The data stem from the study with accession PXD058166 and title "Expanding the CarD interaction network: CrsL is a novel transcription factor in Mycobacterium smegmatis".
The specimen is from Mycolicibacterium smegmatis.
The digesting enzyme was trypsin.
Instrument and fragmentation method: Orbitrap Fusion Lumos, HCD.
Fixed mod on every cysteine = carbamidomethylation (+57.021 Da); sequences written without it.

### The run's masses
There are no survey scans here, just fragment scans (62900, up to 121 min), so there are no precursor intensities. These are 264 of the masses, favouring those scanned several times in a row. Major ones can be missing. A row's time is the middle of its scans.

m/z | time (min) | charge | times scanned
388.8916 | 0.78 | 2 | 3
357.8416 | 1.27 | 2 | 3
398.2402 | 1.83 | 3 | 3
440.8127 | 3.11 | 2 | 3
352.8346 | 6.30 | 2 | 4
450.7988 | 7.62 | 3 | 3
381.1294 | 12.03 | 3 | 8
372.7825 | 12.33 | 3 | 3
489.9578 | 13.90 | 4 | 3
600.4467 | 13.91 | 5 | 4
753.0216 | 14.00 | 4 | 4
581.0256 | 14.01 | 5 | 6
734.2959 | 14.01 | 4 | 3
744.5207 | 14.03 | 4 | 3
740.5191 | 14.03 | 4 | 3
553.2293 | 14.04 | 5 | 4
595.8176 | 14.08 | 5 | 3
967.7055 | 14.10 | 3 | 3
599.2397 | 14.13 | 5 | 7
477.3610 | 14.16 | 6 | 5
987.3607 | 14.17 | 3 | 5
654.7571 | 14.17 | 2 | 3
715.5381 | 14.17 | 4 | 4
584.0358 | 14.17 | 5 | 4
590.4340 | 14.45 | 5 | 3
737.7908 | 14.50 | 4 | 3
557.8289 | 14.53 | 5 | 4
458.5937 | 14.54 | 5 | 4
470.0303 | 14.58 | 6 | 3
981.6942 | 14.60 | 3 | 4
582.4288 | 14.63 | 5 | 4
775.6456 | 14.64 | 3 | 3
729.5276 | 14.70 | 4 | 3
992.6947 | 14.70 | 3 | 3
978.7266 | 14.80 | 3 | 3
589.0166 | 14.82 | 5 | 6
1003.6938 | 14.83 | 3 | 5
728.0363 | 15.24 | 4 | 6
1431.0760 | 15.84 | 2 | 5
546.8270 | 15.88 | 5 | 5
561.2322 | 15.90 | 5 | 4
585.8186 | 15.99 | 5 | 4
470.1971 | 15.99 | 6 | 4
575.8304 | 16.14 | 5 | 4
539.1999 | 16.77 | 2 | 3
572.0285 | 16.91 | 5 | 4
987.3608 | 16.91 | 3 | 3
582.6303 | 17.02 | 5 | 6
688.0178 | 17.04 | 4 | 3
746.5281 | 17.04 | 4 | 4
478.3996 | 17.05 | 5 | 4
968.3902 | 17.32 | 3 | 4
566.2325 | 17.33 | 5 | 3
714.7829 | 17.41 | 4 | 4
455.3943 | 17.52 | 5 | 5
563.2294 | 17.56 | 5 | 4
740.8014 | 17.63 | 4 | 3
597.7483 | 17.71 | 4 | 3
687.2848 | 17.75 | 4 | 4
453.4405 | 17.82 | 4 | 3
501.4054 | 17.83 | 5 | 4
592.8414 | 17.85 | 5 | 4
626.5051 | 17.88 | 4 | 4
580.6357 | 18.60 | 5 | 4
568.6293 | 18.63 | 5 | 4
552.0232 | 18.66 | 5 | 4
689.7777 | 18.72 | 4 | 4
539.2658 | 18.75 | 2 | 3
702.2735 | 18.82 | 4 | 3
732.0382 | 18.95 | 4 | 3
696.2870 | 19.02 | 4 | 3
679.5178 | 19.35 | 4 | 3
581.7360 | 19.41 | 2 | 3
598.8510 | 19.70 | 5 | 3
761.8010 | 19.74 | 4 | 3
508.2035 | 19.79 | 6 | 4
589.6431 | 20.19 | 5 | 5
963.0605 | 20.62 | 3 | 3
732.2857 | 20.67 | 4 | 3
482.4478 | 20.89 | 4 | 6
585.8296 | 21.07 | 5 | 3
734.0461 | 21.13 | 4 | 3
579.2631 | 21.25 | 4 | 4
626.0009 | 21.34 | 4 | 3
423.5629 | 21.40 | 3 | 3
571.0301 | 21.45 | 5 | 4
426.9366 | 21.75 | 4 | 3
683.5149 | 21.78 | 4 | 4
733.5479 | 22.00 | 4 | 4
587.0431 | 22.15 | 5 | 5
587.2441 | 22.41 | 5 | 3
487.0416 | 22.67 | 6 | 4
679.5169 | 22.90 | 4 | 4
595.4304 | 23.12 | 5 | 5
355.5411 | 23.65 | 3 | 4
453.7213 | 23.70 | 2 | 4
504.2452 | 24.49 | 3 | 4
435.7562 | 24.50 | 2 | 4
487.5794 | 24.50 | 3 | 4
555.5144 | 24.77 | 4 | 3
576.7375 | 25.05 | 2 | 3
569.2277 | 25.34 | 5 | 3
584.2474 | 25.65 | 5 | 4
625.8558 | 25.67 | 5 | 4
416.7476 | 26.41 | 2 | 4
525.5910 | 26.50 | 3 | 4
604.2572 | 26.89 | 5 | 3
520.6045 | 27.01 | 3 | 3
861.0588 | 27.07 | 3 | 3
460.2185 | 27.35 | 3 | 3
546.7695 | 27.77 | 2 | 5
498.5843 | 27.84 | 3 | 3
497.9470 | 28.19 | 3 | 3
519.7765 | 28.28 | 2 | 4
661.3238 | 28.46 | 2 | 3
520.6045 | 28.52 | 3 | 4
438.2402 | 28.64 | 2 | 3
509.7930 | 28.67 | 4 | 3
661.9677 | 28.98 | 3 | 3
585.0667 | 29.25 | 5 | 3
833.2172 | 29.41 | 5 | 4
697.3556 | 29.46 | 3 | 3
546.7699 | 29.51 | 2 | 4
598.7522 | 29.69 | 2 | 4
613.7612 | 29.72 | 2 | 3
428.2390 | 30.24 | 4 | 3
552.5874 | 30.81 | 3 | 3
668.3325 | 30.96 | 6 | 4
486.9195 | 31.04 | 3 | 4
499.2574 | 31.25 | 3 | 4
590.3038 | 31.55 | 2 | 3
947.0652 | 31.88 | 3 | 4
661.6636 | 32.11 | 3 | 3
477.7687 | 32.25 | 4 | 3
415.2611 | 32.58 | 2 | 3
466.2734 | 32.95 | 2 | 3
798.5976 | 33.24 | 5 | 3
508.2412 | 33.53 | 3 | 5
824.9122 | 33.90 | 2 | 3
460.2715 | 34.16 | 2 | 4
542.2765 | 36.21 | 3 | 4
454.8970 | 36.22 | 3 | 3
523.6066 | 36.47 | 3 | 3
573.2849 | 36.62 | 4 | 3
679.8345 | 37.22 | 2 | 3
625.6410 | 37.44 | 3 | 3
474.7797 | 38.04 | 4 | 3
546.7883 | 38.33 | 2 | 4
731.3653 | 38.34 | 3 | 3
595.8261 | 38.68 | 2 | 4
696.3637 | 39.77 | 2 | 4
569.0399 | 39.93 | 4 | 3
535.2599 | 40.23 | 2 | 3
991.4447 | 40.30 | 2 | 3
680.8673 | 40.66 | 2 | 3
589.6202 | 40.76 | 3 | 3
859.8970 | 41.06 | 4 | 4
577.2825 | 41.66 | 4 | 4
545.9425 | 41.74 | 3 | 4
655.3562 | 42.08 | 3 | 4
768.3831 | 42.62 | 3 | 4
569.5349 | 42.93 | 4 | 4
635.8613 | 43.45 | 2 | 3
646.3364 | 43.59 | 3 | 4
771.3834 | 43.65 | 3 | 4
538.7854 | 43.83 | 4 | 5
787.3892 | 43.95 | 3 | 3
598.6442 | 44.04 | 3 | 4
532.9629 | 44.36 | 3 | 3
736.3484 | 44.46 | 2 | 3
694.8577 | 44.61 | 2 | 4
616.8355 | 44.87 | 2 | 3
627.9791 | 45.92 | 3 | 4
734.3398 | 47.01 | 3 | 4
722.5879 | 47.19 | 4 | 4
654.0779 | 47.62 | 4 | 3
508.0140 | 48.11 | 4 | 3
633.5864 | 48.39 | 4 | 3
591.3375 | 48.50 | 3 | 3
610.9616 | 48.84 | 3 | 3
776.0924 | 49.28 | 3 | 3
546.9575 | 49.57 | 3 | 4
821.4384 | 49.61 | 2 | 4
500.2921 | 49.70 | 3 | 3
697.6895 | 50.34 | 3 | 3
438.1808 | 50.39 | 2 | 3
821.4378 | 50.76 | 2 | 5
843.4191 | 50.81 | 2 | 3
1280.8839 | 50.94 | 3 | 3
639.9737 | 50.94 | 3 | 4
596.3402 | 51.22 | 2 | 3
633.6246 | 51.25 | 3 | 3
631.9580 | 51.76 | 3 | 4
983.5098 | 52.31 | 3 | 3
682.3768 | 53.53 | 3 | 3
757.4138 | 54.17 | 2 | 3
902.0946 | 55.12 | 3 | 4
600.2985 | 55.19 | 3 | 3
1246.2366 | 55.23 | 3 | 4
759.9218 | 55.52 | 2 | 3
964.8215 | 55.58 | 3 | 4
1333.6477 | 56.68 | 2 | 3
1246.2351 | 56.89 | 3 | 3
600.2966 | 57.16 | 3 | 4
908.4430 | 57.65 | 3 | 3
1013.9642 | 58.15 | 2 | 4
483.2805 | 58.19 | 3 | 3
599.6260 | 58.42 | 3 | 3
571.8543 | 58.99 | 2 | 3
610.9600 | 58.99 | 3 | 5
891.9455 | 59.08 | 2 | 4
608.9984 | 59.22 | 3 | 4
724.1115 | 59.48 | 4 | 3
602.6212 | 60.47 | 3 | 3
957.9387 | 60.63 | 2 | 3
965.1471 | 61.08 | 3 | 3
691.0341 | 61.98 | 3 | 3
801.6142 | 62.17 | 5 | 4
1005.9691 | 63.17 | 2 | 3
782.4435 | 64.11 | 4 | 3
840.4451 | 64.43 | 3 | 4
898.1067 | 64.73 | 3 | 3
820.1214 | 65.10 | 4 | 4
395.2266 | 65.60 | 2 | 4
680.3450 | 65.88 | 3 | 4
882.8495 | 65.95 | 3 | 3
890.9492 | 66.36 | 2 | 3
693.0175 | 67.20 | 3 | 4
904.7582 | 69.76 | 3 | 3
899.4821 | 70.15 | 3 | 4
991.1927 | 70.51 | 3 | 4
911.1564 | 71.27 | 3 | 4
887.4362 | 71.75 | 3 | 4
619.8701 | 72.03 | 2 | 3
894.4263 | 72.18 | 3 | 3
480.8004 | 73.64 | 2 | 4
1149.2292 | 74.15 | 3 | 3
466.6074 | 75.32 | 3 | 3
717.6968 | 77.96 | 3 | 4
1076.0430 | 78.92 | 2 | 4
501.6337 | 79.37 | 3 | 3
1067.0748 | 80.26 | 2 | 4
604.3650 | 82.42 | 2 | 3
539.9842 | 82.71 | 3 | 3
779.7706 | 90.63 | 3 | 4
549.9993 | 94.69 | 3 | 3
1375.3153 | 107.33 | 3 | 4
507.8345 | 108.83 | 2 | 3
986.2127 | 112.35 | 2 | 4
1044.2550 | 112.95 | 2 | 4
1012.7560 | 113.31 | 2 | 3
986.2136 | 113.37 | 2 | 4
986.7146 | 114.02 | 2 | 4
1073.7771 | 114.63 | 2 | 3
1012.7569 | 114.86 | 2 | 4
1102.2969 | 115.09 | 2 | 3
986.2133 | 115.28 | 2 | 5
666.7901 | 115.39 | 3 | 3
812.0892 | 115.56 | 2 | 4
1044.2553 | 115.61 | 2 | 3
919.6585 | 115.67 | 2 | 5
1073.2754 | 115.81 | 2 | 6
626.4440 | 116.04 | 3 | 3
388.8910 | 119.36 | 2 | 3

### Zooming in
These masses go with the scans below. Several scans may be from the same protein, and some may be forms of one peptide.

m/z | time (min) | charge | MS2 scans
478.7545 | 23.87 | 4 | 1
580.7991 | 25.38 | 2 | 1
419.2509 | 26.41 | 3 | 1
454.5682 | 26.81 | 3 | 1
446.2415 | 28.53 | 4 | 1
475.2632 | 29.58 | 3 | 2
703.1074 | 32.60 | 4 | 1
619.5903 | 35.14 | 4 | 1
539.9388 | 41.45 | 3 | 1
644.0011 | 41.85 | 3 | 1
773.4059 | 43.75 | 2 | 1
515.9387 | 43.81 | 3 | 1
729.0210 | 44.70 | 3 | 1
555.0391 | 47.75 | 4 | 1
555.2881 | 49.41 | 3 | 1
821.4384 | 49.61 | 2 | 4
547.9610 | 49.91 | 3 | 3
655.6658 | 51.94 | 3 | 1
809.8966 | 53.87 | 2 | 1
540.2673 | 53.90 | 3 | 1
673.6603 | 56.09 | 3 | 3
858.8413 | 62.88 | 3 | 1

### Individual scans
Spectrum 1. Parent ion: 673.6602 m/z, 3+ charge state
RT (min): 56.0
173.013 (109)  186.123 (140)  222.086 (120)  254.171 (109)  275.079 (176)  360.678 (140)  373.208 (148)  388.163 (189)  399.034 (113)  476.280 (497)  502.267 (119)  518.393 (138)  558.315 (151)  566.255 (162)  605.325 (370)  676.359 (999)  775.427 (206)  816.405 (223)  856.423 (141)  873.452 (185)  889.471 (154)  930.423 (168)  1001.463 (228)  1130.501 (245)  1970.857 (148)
Peaks accounted for:
mz,ion
476.280,y4
605.325,y5
676.359,y6
775.427,y7
889.471,y8
816.405,y14^2
275.079,b2
388.163,b3
930.423,b7
1001.463,b8
1130.501,b9
186.123,y3-H2O^2
Peptide: CNIWREAAENVAESLTR
Conf.: very strong
Protein: Single-stranded DNA-binding protein (ssb, Q9AFI5)

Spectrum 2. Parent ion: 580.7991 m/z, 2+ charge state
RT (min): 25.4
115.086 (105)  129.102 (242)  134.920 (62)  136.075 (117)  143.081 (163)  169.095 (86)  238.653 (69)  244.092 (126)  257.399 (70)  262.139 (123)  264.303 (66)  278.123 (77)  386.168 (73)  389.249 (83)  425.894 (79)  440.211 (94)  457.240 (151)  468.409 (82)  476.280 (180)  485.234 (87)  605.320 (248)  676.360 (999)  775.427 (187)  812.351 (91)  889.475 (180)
Compared with scan 1, the neutral mass is about 858.38 Da lighter. Shared peaks include that scan's y4, y5, y6, y7 and y8.
Peaks accounted for:
mz,ion
389.249,y3
476.280,y4
605.320,y5
676.360,y6
775.427,y7
889.475,y8
143.081,b2
386.168,b4
485.234,b5
115.086,a2
457.240,a5
244.092,int. EN
Peptide: AAENVAESLTR
Conf.: very strong
Protein: Single-stranded DNA-binding protein (ssb, Q9AFI5)

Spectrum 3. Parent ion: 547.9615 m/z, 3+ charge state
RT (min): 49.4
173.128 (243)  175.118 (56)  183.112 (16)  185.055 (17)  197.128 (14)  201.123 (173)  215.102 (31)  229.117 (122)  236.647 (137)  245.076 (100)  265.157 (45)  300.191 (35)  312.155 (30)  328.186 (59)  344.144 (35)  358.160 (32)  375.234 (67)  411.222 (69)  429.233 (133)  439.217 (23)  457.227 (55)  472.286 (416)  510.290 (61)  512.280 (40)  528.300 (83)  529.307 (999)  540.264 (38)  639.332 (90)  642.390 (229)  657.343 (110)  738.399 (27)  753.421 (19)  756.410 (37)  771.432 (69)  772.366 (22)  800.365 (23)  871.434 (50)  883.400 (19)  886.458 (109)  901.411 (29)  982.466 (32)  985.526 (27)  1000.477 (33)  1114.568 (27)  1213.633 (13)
Peaks accounted for:
mz,ion
175.118,y1
375.234,y3
472.286,y4
236.647,y4^2
529.307,y5
265.157,y5^2
642.390,y6
771.432,y7
886.458,y8
985.526,y9
1114.568,y10
1213.633,y11
201.123,b2
300.191,b3
429.233,b4
528.300,b5
657.343,b6
756.410,b7
871.434,b8
1000.477,b9
512.280,y5-NH3
753.421,y7-H2O
183.112,b2-H2O
411.222,b4-H2O
510.290,b5-H2O
639.332,b6-H2O
738.399,b7-H2O
982.466,b9-H2O
173.128,a2
215.102,int. VD
229.117,int. VE
245.076,int. DE
328.186,int. VVE
344.144,int. EVD
358.160,int. EVE
457.227,int. VEVE
Peptide: TVVEVEVDEIGPSLR
Conf.: very strong
Protein: Single-stranded DNA-binding protein (ssb, Q9AFI5)

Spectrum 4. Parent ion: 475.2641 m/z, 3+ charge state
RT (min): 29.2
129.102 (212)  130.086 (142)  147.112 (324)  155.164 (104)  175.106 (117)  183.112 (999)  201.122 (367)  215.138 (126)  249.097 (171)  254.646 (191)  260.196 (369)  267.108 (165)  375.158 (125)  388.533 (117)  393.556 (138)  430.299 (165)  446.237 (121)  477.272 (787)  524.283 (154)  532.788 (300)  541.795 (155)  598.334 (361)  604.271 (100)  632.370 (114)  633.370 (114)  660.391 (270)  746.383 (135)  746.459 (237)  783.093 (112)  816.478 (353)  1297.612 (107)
Peaks accounted for:
mz,ion
147.112,y1
260.196,y2
430.299,y4
660.391,y6
816.478,y8
477.272,y9^2
541.795,y10^2
598.334,y11^2
129.102,y1-H2O
130.086,y1-NH3
532.788,y10-H2O^2
746.383,b7-H2O
201.122,a2
249.097,int. EH-H2O
267.108,int. EH
Peptide: EVLEHGVETGIIK
Conf.: very strong
Protein: Cytochrome bc1 complex cytochrome b subunit (MSMEG_4263, A0R052)

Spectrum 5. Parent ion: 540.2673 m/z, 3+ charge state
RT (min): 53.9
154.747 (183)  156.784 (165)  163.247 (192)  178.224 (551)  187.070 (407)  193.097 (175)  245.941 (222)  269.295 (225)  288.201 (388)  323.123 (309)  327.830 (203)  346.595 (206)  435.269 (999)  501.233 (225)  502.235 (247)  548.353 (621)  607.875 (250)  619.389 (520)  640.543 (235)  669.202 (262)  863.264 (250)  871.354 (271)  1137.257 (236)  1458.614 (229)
Peaks accounted for:
mz,ion
288.201,y2
435.269,y3
548.353,y4
619.389,y5
871.354,b8
Peptide: (pyro)-QSGEWKDGEALFLR
Conf.: strong
Protein: Single-stranded DNA-binding protein (ssb, Q9AFI5)

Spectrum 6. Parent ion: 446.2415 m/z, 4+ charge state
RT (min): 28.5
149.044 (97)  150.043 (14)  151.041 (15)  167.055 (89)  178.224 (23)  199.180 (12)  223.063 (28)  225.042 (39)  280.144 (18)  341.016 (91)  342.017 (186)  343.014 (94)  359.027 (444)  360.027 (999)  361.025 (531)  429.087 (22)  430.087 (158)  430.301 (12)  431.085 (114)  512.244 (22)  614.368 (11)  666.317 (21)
Peaks accounted for:
mz,ion
430.301,y4
512.244,b9^2
Peptide: SDREVLEHGVETGIIK
Conf.: weak
Protein: Cytochrome bc1 complex cytochrome b subunit (MSMEG_4263, A0R052), if the peptide is right

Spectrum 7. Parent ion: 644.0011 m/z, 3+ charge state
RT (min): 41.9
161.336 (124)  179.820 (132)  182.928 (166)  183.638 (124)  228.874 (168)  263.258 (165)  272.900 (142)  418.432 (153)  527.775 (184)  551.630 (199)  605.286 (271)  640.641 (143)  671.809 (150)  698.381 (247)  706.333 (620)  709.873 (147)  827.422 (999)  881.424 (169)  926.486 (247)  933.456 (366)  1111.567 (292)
Peaks accounted for:
mz,ion
605.286,y7
706.333,y8
933.456,y11
698.381,b6
827.422,b7
926.486,b8
527.775,b10^2
1111.567,b11
Peptide: RAELLDEVAGGITASGGDAK
Conf.: strong
Protein: Short-chain dehydrogenase/reductase SDR (MSMEI_1041, I7G2Y6)

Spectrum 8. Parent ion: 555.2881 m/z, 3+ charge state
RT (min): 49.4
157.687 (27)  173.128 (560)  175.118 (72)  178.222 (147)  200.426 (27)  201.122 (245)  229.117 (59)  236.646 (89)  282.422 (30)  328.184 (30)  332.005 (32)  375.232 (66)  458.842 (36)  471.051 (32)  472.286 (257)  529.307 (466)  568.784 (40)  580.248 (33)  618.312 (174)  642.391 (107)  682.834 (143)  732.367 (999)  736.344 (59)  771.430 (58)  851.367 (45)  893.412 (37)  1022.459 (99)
Relative to scan 3, this peptide measures about 21.98 Da heavier. Recurring here: scan 3's b2, y1, y3, y4, y4^2, y5, y6 and y7. Shifted by that mass: that scan's b8 to 893.412, b9 to 1022.459.
Peaks accounted for:
mz,ion
175.118,y1
375.232,y3
472.286,y4
236.646,y4^2
529.307,y5
642.391,y6
771.430,y7
568.784,y10^2
618.312,y11^2
682.834,y12^2
732.367,y13^2
201.122,b2
893.412,b8
1022.459,b9
173.128,a2
229.117,int. VE
328.184,int. VVE
Peptide: TVVEVEVDEIGPSLR with a sodium ion in place of a proton (+21.982 Da) (unlocalised)
Conf.: strong
Protein: Single-stranded DNA-binding protein (ssb, Q9AFI5)

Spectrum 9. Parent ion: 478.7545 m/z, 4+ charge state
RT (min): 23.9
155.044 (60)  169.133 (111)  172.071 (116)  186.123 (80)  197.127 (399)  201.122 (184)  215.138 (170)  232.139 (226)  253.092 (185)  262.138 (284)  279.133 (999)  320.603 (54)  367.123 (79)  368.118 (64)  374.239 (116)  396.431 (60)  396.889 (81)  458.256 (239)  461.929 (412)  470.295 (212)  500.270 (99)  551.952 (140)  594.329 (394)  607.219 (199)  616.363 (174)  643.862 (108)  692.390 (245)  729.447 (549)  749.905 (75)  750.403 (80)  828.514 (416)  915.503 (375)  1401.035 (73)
Peaks accounted for:
mz,ion
232.139,y2
915.503,y8
458.256,y8^2
594.329,y11^2
643.862,y12^2
692.390,y13^2
461.929,y13^3
749.905,y14^2
500.270,y14^3
215.138,a2
750.403,y14^2 13C
Peptide: ELGNDPVSGKPMVIKDGR
Conf.: strong
Protein: DNA topoisomerase 1 (topA, A0R5D9)

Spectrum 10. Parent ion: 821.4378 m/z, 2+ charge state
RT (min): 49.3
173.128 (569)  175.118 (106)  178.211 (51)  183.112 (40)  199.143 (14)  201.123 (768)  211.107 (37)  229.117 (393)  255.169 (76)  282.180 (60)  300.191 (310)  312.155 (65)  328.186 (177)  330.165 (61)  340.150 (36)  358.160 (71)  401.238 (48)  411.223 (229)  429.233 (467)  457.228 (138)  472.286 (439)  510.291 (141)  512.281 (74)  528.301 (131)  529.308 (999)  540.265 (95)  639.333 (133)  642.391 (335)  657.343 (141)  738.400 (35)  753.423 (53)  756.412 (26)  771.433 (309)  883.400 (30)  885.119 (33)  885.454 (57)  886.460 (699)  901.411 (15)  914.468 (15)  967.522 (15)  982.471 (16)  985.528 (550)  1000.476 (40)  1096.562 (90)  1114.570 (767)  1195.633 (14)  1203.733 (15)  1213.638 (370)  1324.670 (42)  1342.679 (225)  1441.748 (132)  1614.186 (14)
The same neutral mass as scan 3, at another charge and at about the same time. Shared peaks include scan 3's y4, y5, y6, y7, y8, y9, y10 and y11.
Peaks accounted for:
mz,ion
175.118,y1
472.286,y4
529.308,y5
642.391,y6
771.433,y7
886.460,y8
985.528,y9
1114.570,y10
1213.638,y11
1342.679,y12
1441.748,y13
201.123,b2
300.191,b3
429.233,b4
528.301,b5
657.343,b6
756.412,b7
1000.476,b9
512.281,y5-NH3
753.423,y7-H2O
967.522,y9-H2O
1096.562,y10-H2O
1195.633,y11-H2O
1324.670,y12-H2O
183.112,b2-H2O
282.180,b3-H2O
411.223,b4-H2O
510.291,b5-H2O
639.333,b6-H2O
738.400,b7-H2O
982.471,b9-H2O
173.128,a2
401.238,a4
199.143,int. VV
211.107,int. VE-H2O
229.117,int. VE
328.186,int. VVE
340.150,int. EVE-H2O
358.160,int. EVE
457.228,int. VEVE
Peptide: TVVEVEVDEIGPSLR
Conf.: very strong
Protein: Single-stranded DNA-binding protein (ssb, Q9AFI5)

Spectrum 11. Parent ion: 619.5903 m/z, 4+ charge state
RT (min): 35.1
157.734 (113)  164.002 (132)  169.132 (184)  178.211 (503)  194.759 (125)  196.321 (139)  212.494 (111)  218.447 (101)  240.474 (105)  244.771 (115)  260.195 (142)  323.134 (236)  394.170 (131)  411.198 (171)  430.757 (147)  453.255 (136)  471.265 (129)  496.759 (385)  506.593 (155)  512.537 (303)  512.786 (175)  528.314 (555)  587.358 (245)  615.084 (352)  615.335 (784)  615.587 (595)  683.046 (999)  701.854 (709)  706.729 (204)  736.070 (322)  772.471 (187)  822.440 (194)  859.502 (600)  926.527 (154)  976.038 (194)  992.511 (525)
Peaks accounted for:
mz,ion
260.195,y2
587.358,y5
772.471,y7
859.502,y8
528.314,y10^2
683.046,y19^3
706.729,y20^3
411.198,b5-H2O
701.854,b14-H2O^2
615.084,parent-H2O^4
615.335,parent-NH3^4
615.587,parent-NH3^4 13C
Peptide: QAASAPPLRELGNDPVSGKPMVIK
Conf.: strong
Protein: DNA topoisomerase 1 (topA, A0R5D9)

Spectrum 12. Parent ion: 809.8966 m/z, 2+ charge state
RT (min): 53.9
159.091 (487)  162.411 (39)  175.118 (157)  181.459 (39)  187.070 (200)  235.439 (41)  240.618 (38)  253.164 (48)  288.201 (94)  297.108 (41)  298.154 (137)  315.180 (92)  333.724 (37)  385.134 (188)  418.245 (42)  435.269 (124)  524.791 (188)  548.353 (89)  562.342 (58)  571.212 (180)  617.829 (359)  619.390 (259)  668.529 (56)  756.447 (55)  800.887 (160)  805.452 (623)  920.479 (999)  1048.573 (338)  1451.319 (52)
The same neutral mass as scan 5, at another charge and at about the same time. The peaks in common include scan 5's y2, y3, y4 and y5.
Peaks accounted for:
mz,ion
175.118,y1
288.201,y2
435.269,y3
548.353,y4
619.390,y5
805.452,y7
920.479,y8
1048.573,y9
524.791,y9^2
617.829,y10^2
385.134,b4
571.212,b5
418.245,y3-NH3
800.887,parent-H2O^2
187.070,int. GE
315.180,int. WK
159.091,imm. W
Peptide: (pyro)-QSGEWKDGEALFLR
Conf.: very strong
Protein: Single-stranded DNA-binding protein (ssb, Q9AFI5)

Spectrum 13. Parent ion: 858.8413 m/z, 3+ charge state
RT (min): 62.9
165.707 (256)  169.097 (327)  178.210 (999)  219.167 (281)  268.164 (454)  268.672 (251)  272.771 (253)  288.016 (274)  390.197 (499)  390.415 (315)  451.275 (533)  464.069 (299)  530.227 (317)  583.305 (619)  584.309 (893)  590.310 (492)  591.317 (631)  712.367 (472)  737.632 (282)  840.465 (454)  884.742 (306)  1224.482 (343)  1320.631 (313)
Peaks accounted for: no assignments
Peptide: no confident match

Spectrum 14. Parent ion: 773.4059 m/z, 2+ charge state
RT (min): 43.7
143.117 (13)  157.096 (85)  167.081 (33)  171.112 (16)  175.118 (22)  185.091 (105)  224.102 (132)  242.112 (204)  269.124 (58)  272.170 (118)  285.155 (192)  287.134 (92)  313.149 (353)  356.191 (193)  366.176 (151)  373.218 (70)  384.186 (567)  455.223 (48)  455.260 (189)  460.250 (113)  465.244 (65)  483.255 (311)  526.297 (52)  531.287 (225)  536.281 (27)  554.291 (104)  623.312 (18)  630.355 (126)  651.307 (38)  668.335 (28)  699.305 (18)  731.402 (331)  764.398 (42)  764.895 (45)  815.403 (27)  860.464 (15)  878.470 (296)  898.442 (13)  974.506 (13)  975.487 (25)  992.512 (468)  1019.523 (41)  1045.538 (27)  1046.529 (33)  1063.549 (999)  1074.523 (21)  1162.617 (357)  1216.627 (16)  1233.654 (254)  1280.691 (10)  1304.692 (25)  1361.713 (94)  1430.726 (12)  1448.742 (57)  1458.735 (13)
Peaks accounted for:
mz,ion
175.118,y1
272.170,y2
373.218,y3
460.250,y4
531.287,y5
630.355,y6
731.402,y7
878.470,y8
992.512,y9
1063.549,y10
1162.617,y11
1233.654,y12
1304.692,y13
1361.713,y14
1448.742,y15
185.091,b2
242.112,b3
313.149,b4
384.186,b5
483.255,b6
554.291,b7
668.335,b8
815.403,b9
356.191,y3-NH3
860.464,y8-H2O
974.506,y9-H2O
975.487,y9-NH3
1045.538,y10-H2O
1046.529,y10-NH3
1216.627,y12-NH3
1430.726,y15-H2O
167.081,b2-H2O
224.102,b3-H2O
366.176,b5-H2O
465.244,b6-H2O
536.281,b7-H2O
651.307,b8-NH3
898.442,b10-H2O
157.096,a2
285.155,a4
455.260,a6
526.297,a7
764.398,parent-H2O^2
764.895,parent-NH3^2
143.117,int. AV-CO
171.112,int. AV
287.134,int. SGAA
Peptide: PSGAAVANFTVASTPR
Conf.: very strong
Protein: Single-stranded DNA-binding protein (ssb, Q9AFI5)

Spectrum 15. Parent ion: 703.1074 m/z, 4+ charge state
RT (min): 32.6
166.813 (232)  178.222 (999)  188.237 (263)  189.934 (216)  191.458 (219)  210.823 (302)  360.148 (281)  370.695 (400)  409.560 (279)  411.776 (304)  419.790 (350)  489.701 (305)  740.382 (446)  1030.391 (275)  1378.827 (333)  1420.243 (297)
Peaks accounted for: no assignments
Peptide: no peptide assigned

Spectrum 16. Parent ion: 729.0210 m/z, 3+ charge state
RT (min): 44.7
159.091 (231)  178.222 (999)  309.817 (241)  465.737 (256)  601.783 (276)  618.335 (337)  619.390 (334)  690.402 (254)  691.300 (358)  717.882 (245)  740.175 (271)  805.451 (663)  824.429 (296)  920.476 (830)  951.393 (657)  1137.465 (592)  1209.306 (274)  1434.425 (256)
Against scan 12, the neutral mass is about 566.26 Da heavier. Shared peaks include scan 12's y5, y7 and y8. Moved by the same mass: scan 12's b4 to 951.393 (b8 here), b5 to 1137.465 (b9 here).
Peaks accounted for:
mz,ion
619.390,y5
805.451,y7
920.476,y8
951.393,b8
1137.465,b9
159.091,imm. W
Peptide: MFDRQSGEWKDGEALFLR
Conf.: strong
Protein: Single-stranded DNA-binding protein (ssb, Q9AFI5)

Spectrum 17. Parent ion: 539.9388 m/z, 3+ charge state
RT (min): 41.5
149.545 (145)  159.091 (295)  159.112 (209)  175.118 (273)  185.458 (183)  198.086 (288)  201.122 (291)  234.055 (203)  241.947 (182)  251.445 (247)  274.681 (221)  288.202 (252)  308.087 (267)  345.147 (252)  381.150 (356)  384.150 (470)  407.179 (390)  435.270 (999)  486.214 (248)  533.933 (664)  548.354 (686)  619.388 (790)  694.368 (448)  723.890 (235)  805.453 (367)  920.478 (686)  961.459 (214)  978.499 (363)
Peaks accounted for:
mz,ion
175.118,y1
288.202,y2
435.270,y3
548.354,y4
274.681,y4^2
619.388,y5
805.453,y7
920.478,y8
384.150,b4
407.179,b7^2
198.086,b2-H2O
533.933,parent-H2O^3
159.091,imm. W
Peptide: QSGE(-h2o)WKDGEALFLR
Conf.: weak
Runners-up: QS(-h2o)GEWKDGEALFLR (weak)
Positional isomers that this scan does not fully resolve.
Protein: Single-stranded DNA-binding protein (ssb, Q9AFI5), if the peptide is right

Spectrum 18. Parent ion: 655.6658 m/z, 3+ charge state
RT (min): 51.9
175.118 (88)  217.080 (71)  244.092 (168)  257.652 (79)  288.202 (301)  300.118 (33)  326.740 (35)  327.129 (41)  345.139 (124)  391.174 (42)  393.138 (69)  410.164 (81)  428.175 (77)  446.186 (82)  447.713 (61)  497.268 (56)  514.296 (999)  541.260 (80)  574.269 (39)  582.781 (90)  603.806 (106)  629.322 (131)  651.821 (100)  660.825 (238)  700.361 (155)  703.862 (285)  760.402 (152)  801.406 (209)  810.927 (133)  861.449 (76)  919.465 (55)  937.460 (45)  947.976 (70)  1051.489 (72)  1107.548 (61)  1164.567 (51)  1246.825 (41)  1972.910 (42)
Peaks accounted for: no assignments
Peptide: no peptide assigned

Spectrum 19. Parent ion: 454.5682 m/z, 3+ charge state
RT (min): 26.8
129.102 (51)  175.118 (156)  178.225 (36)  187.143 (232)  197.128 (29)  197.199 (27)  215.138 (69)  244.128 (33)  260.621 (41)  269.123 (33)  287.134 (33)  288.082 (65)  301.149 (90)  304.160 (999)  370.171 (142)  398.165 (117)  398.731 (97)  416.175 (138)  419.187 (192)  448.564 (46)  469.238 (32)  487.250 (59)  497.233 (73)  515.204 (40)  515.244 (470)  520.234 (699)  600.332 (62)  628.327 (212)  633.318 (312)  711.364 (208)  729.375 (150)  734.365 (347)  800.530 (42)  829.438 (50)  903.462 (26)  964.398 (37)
Peaks accounted for:
mz,ion
175.118,y1
304.160,y2
419.187,y3
520.234,y4
260.621,y4^2
633.318,y5
734.365,y6
301.149,b3
416.175,b4
515.244,b5
628.327,b6
729.375,b7
287.134,y2-NH3
829.438,y7-H2O
398.165,b4-H2O
497.233,b5-H2O
711.364,b7-H2O
487.250,a5
600.332,a6
448.564,parent-H2O^3
187.143,int. LT-CO
197.128,int. LT-H2O
215.138,int. LT
288.082,int. GDD
Peptide: KGDDVLTITDER
Conf.: very strong
Protein: DNA topoisomerase 1 (topA, A0R5D9)

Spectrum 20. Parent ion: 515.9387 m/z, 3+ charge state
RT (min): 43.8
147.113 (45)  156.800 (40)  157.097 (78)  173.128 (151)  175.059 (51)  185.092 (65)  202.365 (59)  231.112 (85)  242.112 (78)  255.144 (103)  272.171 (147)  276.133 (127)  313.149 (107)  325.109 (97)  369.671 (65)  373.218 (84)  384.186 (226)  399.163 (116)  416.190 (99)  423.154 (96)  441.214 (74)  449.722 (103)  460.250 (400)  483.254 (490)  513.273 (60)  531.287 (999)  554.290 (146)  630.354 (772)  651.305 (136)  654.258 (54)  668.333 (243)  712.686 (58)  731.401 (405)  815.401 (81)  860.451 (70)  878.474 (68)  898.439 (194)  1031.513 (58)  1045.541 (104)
The same neutral mass as scan 14, in a different charge state and at about the same time. The peaks in common include scan 14's b9, y2, y3, y4, y5, y6, y7 and y8.
Peaks accounted for:
mz,ion
272.171,y2
373.218,y3
460.250,y4
531.287,y5
630.354,y6
731.401,y7
878.474,y8
185.092,b2
242.112,b3
313.149,b4
384.186,b5
483.254,b6
554.290,b7
668.333,b8
815.401,b9
255.144,y2-NH3
513.273,y5-H2O
860.451,y8-H2O
1045.541,y10-H2O
651.305,b8-NH3
898.439,b10-H2O
157.097,a2
Peptide: PSGAAVANFTVASTPR
Conf.: very strong
Protein: Single-stranded DNA-binding protein (ssb, Q9AFI5)

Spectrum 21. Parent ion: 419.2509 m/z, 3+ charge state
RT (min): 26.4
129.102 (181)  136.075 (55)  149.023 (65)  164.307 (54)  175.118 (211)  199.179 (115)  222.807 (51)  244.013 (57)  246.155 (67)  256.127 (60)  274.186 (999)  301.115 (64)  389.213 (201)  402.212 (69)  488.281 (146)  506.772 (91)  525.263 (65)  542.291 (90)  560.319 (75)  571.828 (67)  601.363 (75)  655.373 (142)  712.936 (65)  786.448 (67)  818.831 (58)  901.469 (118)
Peaks accounted for:
mz,ion
175.118,y1
274.186,y2
389.213,y3
488.281,y4
601.363,y5
786.448,y7
901.469,y8
571.828,y10^2
655.373,b6
506.772,y9-NH3^2
199.179,a2
301.115,int. DGQ
Peptide: LLKDGQIVDVR
Conf.: very strong
Protein: Glucose-methanol-choline oxidoreductase:FAD dependentoxidoreductase:GMC oxidoreductase (MSMEI_3295, I7FM11)

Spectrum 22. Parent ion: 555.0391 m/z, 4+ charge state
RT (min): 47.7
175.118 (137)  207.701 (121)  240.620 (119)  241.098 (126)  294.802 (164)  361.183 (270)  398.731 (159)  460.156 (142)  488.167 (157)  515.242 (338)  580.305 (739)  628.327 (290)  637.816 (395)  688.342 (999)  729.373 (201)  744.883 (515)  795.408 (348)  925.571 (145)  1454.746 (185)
Relative to scan 19, the neutral mass is about 855.44 Da heavier. Recurring here: scan 19's b5, b6, b7 and y1. Moved by the same mass, divided by the ion's charge: that scan's y4^2 to 688.342 (y12^2 here).
Peaks accounted for:
mz,ion
175.118,y1
361.183,y3
580.305,y10^2
637.816,y11^2
688.342,y12^2
744.883,y13^2
795.408,y14^2
515.242,b5
628.327,b6
729.373,b7
Peptide: KGDDVLTITDERASELLADR
Conf.: strong
Protein: DNA topoisomerase 1 (topA, A0R5D9)

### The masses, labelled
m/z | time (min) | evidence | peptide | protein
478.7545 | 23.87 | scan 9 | ELGNDPVSGKPMVIKDGR | topA
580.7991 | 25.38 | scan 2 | AAENVAESLTR | ssb
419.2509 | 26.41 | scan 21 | LLKDGQIVDVR | Glucose-methanol-choline oxidoreductase:FAD dependentoxidoreductase:GMC oxidoreductase (I7FM11)
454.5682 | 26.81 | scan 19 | KGDDVLTITDER | topA
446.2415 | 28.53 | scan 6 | SDREVLEHGVETGIIK (uncertain) | Cytochrome bc1 complex cytochrome b subunit (A0R052), if the peptide is right
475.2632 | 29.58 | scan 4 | EVLEHGVETGIIK | Cytochrome bc1 complex cytochrome b subunit (A0R052)
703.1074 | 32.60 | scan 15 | unknown | -
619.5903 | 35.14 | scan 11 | QAASAPPLRELGNDPVSGKPMVIK | topA
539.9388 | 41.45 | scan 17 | QSGE(-h2o)WKDGEALFLR (only a guess) | ssb, if the peptide is right
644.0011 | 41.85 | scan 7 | RAELLDEVAGGITASGGDAK | Short-chain dehydrogenase/reductase SDR (I7G2Y6)
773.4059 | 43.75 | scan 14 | PSGAAVANFTVASTPR | ssb
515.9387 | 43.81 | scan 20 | PSGAAVANFTVASTPR | ssb
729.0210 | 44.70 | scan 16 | MFDRQSGEWKDGEALFLR | ssb
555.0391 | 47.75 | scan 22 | KGDDVLTITDERASELLADR | topA
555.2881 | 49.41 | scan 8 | TVVEVEVDEIGPSLR + a sodium ion in place of a proton (+21.982 Da) (site open) | ssb
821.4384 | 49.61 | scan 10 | TVVEVEVDEIGPSLR | ssb
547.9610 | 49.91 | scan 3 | TVVEVEVDEIGPSLR | ssb
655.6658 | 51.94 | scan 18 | unknown | -
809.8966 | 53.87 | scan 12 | (pyro)-QSGEWKDGEALFLR | ssb
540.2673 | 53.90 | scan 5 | (pyro)-QSGEWKDGEALFLR | ssb
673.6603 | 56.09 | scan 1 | CNIWREAAENVAESLTR | ssb
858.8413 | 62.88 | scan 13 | unknown | -

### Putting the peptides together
- Scans 1, 2, 3, 5, 8, 10, 12, 14, 16 and 20: 6 peptides of Single-stranded DNA-binding protein (ssb, Q9AFI5). These scans cover residues 23-73 and 97-111 of its 165 residues. Scan 17 may belong here too.
- Scans 9, 11, 19 and 22: 4 peptides of DNA topoisomerase 1 (topA, A0R5D9). These scans cover residues 846-872 and 888-907 of its 936 residues.